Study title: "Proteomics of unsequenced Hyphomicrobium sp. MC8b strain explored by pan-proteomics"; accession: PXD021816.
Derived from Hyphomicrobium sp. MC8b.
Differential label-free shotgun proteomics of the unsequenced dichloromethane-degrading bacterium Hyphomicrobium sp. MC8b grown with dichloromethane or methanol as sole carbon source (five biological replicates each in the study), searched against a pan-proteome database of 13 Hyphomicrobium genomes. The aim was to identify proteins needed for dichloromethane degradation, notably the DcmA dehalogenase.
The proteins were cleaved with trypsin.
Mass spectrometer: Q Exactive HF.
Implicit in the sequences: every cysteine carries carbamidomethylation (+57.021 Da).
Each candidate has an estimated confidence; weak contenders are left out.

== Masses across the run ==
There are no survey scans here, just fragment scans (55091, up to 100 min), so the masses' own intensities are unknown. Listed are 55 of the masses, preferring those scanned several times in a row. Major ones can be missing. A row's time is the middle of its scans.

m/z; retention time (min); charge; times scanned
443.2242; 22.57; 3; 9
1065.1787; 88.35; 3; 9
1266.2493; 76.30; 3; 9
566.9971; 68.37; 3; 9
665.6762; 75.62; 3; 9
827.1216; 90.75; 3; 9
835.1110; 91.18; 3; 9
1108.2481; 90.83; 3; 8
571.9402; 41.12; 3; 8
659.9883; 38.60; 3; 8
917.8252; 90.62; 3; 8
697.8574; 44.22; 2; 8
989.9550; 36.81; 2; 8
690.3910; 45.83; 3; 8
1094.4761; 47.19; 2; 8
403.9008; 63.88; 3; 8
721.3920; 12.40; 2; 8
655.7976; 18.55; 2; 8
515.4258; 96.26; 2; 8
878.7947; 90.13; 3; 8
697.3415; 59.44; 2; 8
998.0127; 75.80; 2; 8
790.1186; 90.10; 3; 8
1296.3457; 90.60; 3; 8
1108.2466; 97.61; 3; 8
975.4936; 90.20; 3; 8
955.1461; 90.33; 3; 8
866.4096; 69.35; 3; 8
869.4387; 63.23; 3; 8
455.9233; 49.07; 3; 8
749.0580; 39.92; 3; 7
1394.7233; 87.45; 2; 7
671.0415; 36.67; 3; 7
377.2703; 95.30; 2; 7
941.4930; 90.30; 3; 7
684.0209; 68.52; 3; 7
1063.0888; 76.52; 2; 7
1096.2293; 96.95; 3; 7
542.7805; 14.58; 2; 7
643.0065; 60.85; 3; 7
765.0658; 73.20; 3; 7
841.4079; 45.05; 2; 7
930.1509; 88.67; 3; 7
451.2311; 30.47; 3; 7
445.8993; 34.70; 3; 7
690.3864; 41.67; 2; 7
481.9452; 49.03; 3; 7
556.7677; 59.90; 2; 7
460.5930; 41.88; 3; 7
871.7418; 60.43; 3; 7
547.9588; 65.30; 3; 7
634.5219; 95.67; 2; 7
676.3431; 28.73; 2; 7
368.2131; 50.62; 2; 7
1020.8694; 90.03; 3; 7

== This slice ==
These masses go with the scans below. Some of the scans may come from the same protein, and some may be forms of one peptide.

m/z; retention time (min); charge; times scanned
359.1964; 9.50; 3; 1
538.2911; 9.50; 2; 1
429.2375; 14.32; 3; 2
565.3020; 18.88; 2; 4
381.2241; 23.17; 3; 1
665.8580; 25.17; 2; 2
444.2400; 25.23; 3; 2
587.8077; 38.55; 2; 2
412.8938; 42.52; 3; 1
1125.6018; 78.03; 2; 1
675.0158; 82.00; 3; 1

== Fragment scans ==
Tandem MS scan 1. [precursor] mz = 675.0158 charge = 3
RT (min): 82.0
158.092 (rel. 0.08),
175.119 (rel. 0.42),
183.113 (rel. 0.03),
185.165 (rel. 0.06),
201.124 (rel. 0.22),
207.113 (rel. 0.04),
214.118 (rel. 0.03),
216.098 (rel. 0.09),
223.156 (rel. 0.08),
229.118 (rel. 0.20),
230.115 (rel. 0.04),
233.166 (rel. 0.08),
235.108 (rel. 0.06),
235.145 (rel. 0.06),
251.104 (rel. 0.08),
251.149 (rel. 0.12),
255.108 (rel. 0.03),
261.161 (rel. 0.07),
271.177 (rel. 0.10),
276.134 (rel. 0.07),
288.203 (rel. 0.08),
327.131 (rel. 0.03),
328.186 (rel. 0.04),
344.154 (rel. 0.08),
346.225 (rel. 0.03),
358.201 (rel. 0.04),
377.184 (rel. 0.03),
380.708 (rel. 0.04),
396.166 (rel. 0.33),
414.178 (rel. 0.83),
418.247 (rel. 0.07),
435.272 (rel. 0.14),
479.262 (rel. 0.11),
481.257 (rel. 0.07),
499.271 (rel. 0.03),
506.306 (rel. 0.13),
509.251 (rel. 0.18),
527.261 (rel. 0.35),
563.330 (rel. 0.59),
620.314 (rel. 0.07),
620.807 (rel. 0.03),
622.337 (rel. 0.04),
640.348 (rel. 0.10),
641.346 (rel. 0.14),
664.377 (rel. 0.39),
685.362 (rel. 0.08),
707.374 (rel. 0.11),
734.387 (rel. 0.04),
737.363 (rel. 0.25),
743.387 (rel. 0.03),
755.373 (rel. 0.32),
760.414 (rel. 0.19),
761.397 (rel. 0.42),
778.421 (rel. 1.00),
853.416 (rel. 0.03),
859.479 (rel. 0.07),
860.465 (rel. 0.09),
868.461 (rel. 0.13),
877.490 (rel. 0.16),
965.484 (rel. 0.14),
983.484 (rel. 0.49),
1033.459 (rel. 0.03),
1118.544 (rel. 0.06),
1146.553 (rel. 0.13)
Proposed peptide: EFHILDIDYVNTGAFIR
Estimated confidence: confident
Fragment matches:
mz,ion
158.092,y1-NH3
175.119,y1
201.124,internal-LD-CO
214.118,internal-VN
216.098,internal-NT
223.156,internal-HI-CO
229.118,internal-LD
230.115,internal-TGA
233.166,internal-FI-CO
251.149,internal-HI
261.161,internal-FI
271.177,y2-NH3
276.134,internal-GAF
288.203,y2
377.184,internal-YVN
380.708,y7-H2O++
396.166,b3-H2O
414.178,b3
418.247,y3-NH3
435.272,y3
479.262,internal-HILD
499.271,a4
506.306,y4
509.251,b4-H2O
527.261,b4
563.330,y5
622.337,b5-H2O
640.348,b5
664.377,y6
737.363,b6-H2O
755.373,b6
760.414,y7-H2O
761.397,y7-NH3
778.421,y7
859.479,y8-H2O
860.465,y8-NH3
868.461,b7
877.490,y8
983.484,b8
1146.553,b9

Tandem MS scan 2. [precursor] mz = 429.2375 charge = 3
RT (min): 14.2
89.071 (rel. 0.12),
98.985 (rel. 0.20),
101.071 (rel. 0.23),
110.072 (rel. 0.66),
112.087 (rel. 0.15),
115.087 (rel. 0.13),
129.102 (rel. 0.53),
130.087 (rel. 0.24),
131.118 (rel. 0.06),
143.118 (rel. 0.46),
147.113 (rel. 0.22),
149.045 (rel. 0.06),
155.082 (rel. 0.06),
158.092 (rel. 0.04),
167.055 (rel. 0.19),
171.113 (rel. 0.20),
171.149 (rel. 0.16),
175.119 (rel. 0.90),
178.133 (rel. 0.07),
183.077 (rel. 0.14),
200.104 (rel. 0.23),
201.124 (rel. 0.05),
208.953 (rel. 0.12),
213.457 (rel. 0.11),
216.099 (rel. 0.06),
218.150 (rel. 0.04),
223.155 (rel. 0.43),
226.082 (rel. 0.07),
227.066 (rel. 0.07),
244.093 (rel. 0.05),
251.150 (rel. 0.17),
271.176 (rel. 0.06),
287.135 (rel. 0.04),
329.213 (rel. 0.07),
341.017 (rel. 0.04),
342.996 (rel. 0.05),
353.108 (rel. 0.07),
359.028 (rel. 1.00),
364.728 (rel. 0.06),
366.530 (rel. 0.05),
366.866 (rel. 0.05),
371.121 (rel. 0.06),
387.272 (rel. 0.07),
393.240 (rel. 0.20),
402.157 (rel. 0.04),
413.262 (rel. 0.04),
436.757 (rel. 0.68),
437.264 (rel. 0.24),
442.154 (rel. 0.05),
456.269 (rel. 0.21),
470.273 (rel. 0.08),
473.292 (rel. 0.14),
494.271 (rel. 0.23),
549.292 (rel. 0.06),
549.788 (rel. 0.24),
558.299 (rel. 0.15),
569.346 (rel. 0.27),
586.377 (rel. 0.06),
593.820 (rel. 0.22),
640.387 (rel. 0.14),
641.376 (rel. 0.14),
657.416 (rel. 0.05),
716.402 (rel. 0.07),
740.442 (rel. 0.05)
Proposed peptide: VAQDSGAAIAARR
Estimated confidence: confident
Fragment matches:
mz,ion
101.071,immonium Q
112.087,immonium R-NH3
143.118,a2
158.092,y1-NH3
171.113,b2
175.119,y1
200.104,internal-GAA
216.099,internal-SGA
271.176,a3
287.135,internal-SGAA
329.213,y6++
364.728,y7++
393.240,y8++
436.757,y9++
456.269,y4-NH3
473.292,y4
494.271,y10++
549.292,y11-H2O++
549.788,y11-NH3++
558.299,y11++
569.346,y5-NH3
586.377,y5
593.820,y12++
640.387,y6-NH3
657.416,y6

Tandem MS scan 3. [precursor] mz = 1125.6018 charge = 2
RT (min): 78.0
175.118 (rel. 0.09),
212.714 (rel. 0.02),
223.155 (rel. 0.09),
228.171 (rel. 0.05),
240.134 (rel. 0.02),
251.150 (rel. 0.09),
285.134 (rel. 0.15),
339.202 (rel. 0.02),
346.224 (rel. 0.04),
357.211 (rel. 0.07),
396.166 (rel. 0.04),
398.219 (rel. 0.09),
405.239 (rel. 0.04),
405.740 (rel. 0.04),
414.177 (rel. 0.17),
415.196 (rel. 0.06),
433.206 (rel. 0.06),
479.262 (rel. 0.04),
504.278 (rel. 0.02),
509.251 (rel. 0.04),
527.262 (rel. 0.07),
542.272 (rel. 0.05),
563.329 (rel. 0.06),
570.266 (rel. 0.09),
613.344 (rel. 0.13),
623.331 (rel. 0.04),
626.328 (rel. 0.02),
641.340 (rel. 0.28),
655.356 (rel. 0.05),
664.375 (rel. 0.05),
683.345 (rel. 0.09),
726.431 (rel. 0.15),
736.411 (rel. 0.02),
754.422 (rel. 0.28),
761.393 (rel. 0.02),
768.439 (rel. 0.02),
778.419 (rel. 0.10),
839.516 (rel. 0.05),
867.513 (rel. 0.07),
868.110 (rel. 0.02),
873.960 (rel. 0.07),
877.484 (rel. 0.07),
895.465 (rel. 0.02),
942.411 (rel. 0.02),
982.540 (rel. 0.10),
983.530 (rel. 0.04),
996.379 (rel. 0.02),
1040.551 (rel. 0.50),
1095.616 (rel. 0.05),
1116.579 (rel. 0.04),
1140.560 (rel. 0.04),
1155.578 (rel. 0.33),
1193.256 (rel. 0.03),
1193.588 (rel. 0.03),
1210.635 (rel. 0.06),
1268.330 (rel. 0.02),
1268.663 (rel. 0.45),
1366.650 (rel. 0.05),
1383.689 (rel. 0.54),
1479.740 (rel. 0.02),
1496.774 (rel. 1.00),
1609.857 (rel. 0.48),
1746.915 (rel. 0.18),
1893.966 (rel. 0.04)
Relative to scan 1, this peptide measures about 227.16 Da heavier. Recurring here: scan 1's y1, y5, y6, y7 and y8. Moved by the same mass: scan 1's b3 to 641.340 (b5 here), b4 to 754.422 (b6 here), b5 to 867.513 (b7 here), b6 to 982.540 (b8 here), b7 to 1095.616 (b9 here).
Proposed peptide: VKEFHILDIDYVNTGAFIR
Estimated confidence: confident
Fragment matches:
mz,ion
175.118,y1
223.155,internal-HI-CO
228.171,b2
251.150,internal-HI
285.134,internal-FH
339.202,b3-H2O
357.211,b3
396.166,internal-EFH-H2O
398.219,internal-FHI
414.177,internal-EFH
479.262,internal-HILD
504.278,b4
527.262,internal-EFHI
542.272,internal-KEFH
563.329,y5
613.344,a5
623.331,b5-H2O
626.328,y11-NH3++
641.340,b5
664.375,y6
683.345,y12-H2O++
726.431,a6
736.411,b6-H2O
754.422,b6
761.393,y7-NH3
778.419,y7
839.516,a7
867.513,b7
873.960,y15++
877.484,y8
982.540,b8
1040.551,y9
1095.616,b9
1116.579,prec-H2O++
1155.578,y10
1210.635,b10
1268.663,y11
1366.650,y12-NH3
1383.689,y12
1479.740,y13-NH3
1496.774,y13
1609.857,y14
1746.915,y15
1893.966,y16

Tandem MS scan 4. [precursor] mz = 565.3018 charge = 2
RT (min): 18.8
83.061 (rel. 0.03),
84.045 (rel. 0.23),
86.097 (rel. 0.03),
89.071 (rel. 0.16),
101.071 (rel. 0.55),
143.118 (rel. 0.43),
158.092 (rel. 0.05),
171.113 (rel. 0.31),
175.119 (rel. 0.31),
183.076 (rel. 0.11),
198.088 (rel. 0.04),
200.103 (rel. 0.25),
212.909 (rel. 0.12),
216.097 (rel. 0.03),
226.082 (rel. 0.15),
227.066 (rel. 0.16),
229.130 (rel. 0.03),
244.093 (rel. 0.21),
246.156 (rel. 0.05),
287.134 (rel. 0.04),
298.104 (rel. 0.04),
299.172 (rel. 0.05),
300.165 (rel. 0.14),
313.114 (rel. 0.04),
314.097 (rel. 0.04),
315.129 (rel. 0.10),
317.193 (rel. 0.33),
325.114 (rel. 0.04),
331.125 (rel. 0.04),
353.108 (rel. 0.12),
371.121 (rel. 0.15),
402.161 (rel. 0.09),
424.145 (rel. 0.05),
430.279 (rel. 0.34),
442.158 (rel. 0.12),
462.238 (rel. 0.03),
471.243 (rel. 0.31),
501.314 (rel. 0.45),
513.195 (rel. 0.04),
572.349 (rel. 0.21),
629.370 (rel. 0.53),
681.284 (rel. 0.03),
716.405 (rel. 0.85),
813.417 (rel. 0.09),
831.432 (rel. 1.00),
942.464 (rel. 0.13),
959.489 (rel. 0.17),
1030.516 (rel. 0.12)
Against scan 2, the neutral mass is about 156.10 Da lighter. The peaks in common include that scan's b2 and y1. Shifted by that mass: scan 2's y4 to 317.193 (y3 here), y5 to 430.279 (y4 here), y6 to 501.314 (y5 here).
Proposed peptide: VAQDSGAAIAAR
Estimated confidence: confident
Fragment matches:
mz,ion
84.045,immonium Q-NH3
86.097,immonium L/I
101.071,immonium Q
143.118,a2
158.092,y1-NH3
171.113,b2
175.119,y1
198.088,internal-SGA-H2O
200.103,internal-AQ
216.097,internal-SGA
229.130,y2-NH3
244.093,internal-QD
246.156,y2
287.134,internal-SGAA
299.172,b3
300.165,y3-NH3
313.114,internal-QDS-H2O
315.129,internal-AQD
317.193,y3
331.125,internal-QDS
402.161,internal-AQDS
430.279,y4
471.243,y10-H2O++
501.314,y5
572.349,y6
629.370,y7
716.405,y8
831.432,y9
942.464,y10-NH3
959.489,y10

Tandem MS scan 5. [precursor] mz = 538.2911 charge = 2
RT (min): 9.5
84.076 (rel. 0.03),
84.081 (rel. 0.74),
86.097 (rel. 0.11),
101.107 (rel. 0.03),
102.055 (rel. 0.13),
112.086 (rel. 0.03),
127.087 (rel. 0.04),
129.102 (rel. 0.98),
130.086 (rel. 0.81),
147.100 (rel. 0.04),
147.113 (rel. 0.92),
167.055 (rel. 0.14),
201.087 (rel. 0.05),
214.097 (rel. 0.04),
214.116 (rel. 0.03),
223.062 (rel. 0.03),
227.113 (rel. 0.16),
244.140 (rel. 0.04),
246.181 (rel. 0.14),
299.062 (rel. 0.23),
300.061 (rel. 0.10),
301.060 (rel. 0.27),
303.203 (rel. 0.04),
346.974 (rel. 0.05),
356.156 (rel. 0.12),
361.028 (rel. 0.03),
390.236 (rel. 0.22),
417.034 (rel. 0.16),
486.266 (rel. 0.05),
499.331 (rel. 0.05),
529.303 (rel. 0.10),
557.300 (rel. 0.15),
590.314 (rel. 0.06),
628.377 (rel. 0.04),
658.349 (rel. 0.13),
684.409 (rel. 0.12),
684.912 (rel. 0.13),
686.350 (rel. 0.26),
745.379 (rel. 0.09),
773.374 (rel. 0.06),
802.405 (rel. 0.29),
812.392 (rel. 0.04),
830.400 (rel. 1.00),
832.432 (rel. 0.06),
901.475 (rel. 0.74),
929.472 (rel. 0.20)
Proposed peptide: SREIAESGVK
Estimated confidence: confident
Fragment matches:
mz,ion
84.081,immonium K-NH3
86.097,immonium L/I
101.107,immonium K
102.055,immonium E
112.086,immonium R-NH3
129.102,y1-H2O
130.086,y1-NH3
147.113,y1
201.087,internal-AE
227.113,b2-NH3
244.140,b2
246.181,y2
303.203,y3
356.156,b3-NH3
390.236,y4
486.266,b4
557.300,b5
590.314,y6
658.349,a6
686.350,b6
745.379,a7
773.374,b7
802.405,a8
812.392,b8-H2O
830.400,b8
832.432,y8
901.475,a9
929.472,b9

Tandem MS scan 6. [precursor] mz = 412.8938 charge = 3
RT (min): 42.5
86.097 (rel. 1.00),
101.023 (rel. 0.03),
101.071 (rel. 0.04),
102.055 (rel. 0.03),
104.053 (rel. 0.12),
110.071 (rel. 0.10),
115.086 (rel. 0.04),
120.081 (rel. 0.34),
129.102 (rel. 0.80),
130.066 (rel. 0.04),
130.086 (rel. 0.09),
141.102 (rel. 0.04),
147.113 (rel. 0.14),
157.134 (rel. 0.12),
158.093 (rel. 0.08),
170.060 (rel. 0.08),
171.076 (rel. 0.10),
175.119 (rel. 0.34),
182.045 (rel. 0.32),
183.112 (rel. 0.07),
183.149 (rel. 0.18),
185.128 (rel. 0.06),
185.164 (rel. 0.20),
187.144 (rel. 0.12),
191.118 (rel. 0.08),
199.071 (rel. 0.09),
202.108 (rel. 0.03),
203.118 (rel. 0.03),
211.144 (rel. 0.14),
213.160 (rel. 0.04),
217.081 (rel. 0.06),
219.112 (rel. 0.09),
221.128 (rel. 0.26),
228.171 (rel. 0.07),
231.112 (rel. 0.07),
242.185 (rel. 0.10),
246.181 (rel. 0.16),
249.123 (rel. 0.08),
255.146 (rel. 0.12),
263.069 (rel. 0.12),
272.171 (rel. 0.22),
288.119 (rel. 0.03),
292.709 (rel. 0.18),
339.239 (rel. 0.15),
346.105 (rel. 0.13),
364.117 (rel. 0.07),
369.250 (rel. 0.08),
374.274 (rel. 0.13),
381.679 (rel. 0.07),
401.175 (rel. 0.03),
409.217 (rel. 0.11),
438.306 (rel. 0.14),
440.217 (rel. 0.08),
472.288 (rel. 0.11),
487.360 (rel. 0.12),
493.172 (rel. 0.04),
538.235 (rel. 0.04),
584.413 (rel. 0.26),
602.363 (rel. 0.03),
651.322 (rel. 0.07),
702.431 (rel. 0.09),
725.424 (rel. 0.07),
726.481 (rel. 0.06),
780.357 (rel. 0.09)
Proposed peptide: DM(ox)TFAAPLKVK
Estimated confidence: confident
Fragment matches:
mz,ion
86.097,immonium L/I
104.053,immonium M
120.081,immonium F
129.102,y1-H2O
130.086,y1-NH3
147.113,y1
199.071,b2-CH4SO
228.171,y2-H2O
246.181,y2
263.069,b2
292.709,y5++
339.239,internal-PLK
346.105,b3-H2O
364.117,b3
374.274,y3
438.306,internal-PLKV
487.360,y4
493.172,b4-H2O
584.413,y5
726.481,y7

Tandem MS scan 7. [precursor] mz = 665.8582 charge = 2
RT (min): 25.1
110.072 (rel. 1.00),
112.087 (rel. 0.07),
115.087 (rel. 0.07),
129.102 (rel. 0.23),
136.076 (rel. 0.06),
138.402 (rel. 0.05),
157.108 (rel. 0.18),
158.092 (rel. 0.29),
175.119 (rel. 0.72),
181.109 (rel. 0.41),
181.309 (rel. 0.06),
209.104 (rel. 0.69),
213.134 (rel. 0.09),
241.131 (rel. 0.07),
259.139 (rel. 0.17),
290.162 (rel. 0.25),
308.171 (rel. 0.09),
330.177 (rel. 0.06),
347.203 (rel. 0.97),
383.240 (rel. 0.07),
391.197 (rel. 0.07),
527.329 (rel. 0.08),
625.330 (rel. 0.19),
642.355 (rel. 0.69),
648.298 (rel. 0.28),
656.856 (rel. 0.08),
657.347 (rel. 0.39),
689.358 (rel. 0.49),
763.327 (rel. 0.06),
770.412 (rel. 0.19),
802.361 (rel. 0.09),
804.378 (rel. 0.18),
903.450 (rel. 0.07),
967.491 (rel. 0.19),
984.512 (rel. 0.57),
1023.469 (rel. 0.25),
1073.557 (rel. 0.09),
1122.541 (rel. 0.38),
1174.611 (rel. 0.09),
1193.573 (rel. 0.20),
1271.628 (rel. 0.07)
Proposed peptide: RTGIVDQVDATR
Estimated confidence: confident
Fragment matches:
mz,ion
112.087,immonium R-NH3
157.108,y1-H2O
158.092,y1-NH3
175.119,y1
241.131,b2-NH3
259.139,y2-NH3
330.177,y3-NH3
347.203,y3
527.329,b5
625.330,b6-NH3
642.355,b6
656.856,prec-H2O++
657.347,prec-NH3++
689.358,y6
770.412,b7
804.378,y7
903.450,y8
967.491,b9-NH3
984.512,b9
1073.557,y10
1174.611,y11
Likely interfering peptide: HAVFIDQETDR, charge 2, m/z 665.82; its peaks: b2 209.104, b3 308.171, y5 648.298, y8 1023.469, y9 1122.541, y10 1193.573

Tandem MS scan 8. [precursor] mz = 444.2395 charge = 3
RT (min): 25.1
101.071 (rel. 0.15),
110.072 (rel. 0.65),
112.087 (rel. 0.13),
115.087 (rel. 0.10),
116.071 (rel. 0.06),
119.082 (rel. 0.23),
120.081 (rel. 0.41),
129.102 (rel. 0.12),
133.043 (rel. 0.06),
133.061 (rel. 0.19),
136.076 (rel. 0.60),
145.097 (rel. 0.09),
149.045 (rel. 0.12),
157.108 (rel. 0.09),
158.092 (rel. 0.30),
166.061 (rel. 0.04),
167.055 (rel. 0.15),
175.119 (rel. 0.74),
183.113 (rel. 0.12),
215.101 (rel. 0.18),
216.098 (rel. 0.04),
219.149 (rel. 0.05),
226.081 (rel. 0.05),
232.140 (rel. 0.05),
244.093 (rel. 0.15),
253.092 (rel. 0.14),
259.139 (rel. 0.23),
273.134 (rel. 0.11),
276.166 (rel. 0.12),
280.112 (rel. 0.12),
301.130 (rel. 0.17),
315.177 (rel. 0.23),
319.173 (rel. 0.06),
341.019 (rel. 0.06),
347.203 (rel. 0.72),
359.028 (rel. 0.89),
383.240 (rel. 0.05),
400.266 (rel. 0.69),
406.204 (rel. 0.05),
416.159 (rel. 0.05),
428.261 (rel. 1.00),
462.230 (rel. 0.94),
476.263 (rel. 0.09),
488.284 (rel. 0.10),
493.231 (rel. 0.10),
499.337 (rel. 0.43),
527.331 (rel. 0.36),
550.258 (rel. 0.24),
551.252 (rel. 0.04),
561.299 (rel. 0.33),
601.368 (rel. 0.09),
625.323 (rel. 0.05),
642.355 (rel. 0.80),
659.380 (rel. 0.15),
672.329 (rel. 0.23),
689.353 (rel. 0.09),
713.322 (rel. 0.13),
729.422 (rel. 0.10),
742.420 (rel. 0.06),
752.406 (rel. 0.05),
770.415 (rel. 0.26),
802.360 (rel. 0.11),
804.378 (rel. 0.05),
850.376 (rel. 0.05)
Same neutral mass as scan 7, in a different charge state and at about the same time. Shared peaks include scan 7's b5, b6, b7, y1, y3, y6 and y7.
Proposed peptide: RTGIVDQVDATR
Estimated confidence: confident
Fragment matches:
mz,ion
101.071,immonium Q
112.087,immonium R-NH3
157.108,y1-H2O
158.092,b3++
175.119,y1
215.101,internal-VD
216.098,internal-DQ-CO
244.093,internal-DQ
259.139,y2-NH3
276.166,y2
315.177,b3
347.203,y3
400.266,a4
428.261,b4
462.230,y4
499.337,a5
527.331,b5
561.299,y5
642.355,b6
672.329,y6-NH3
689.353,y6
742.420,a7
752.406,b7-H2O
770.415,b7
804.378,y7

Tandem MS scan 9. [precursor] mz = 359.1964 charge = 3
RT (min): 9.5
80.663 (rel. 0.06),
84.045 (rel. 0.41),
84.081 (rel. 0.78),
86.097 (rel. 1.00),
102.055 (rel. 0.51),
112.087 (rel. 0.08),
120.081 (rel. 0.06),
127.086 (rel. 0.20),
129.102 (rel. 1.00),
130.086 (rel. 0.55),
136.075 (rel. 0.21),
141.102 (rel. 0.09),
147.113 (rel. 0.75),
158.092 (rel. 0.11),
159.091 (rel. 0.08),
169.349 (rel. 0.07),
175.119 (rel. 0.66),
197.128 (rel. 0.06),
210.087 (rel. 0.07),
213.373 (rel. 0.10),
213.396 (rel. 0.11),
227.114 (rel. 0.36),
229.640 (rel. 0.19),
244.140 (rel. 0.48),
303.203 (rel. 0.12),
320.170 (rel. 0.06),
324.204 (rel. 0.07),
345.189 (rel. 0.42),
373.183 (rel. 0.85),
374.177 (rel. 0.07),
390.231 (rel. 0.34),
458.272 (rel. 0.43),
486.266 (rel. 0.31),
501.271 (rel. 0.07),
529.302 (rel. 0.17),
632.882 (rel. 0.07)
The same neutral mass as scan 5, in a different charge state and at about the same time. Shared peaks include that scan's b2, b4, y1, y3 and y4.
Proposed peptide: SREIAESGVK
Estimated confidence: confident
Fragment matches:
mz,ion
84.045,immonium E-H2O
84.081,immonium K-NH3
86.097,immonium L/I
102.055,immonium E
112.087,immonium R-NH3
129.102,y1-H2O
130.086,y1-NH3
147.113,y1
227.114,b2-NH3
244.140,b2
303.203,y3
345.189,a3
373.183,b3
390.231,y4
458.272,a4
486.266,b4
501.271,y5-H2O

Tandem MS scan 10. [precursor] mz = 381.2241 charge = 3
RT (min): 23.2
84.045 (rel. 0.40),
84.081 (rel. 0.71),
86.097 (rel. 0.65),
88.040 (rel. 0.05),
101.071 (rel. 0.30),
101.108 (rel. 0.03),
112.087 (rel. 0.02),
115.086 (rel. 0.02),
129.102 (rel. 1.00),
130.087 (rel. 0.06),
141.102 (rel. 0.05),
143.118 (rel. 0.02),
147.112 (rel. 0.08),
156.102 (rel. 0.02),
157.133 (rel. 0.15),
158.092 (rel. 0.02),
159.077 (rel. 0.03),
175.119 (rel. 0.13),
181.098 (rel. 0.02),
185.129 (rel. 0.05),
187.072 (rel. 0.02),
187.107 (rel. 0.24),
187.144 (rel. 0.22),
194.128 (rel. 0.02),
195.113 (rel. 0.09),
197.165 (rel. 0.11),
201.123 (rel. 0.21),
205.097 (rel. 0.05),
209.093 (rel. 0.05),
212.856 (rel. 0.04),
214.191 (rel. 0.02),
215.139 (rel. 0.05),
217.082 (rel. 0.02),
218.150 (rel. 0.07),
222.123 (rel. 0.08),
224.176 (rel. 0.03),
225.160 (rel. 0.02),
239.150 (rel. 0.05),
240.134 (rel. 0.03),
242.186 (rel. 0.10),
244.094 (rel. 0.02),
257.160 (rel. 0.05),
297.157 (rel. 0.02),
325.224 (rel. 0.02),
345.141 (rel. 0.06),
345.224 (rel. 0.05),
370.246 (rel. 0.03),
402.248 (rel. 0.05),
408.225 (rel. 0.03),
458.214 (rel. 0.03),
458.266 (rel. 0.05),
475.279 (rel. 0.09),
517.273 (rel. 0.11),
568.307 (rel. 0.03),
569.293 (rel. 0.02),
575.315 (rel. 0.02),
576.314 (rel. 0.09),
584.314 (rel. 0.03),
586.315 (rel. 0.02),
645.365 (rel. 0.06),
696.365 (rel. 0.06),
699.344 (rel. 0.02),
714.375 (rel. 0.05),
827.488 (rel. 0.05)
Proposed peptide: no reliable match

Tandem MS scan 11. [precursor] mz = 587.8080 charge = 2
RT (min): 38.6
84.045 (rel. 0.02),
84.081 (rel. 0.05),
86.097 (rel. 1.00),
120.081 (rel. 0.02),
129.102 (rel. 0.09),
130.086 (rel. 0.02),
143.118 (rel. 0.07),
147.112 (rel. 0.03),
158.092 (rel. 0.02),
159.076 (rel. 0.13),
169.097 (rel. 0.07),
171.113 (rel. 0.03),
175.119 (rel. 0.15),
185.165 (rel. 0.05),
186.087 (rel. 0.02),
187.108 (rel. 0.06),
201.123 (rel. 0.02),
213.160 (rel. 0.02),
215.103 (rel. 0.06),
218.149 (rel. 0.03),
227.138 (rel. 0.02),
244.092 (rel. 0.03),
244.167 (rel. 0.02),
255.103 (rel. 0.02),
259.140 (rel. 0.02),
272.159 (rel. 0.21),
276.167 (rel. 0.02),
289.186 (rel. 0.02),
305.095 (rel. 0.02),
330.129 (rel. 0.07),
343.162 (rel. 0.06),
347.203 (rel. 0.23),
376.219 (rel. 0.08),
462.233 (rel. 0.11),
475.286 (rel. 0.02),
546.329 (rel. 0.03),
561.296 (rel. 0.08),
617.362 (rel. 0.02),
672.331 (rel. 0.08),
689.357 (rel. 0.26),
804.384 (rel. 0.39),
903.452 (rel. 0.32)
Compared with scan 8, this peptide measures about 156.10 Da lighter. The peaks in common include scan 8's y1, y2, y3, y4, y5, y6 and y7. Moved by the same mass: scan 8's b3 to 159.076 (b2 here), b4 to 272.159 (b3 here).
Proposed peptide: TGIVDQVDATR
Estimated confidence: confident
Fragment matches:
mz,ion
84.045,immonium Q-NH3
86.097,immonium L/I
143.118,internal-GI-CO
158.092,y1-NH3
159.076,b2
171.113,internal-GI
175.119,y1
185.165,internal-IV-CO
187.108,internal-VD-CO
213.160,internal-IV
215.103,internal-VD
244.092,internal-DQ
244.167,a3
259.140,y2-NH3
272.159,b3
276.167,y2
343.162,internal-VDQ
347.203,y3
462.233,y4
561.296,y5
672.331,y6-NH3
689.357,y6
804.384,y7
903.452,y8

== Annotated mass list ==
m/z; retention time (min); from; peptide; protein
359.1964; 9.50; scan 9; SREIAESGVK; a variant or close relative of rpoB
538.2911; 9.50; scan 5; SREIAESGVK; a variant or close relative of rpoB
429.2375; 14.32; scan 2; VAQDSGAAIAARR; a variant or close relative of rpoB
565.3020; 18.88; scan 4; VAQDSGAAIAAR; a variant or close relative of rpoB
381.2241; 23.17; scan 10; not assigned; -
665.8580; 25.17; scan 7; RTGIVDQVDATR; a variant or close relative of rpoB
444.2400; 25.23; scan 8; RTGIVDQVDATR; a variant or close relative of rpoB
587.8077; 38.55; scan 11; TGIVDQVDATR; a variant or close relative of rpoB
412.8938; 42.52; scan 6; DM(ox)TFAAPLKVK; a variant or close relative of rpoB
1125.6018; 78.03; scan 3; VKEFHILDIDYVNTGAFIR; a variant or close relative of rpoB
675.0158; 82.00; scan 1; EFHILDIDYVNTGAFIR; a variant or close relative of rpoB

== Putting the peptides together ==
- Scans 1, 2, 3, 4, 5, 6, 7, 8, 9 and 11: 8 peptides of DNA-directed RNA polymerase subunit beta (rpoB, N0BCF3, Hyphomicrobium denitrificans) or of its close relatives.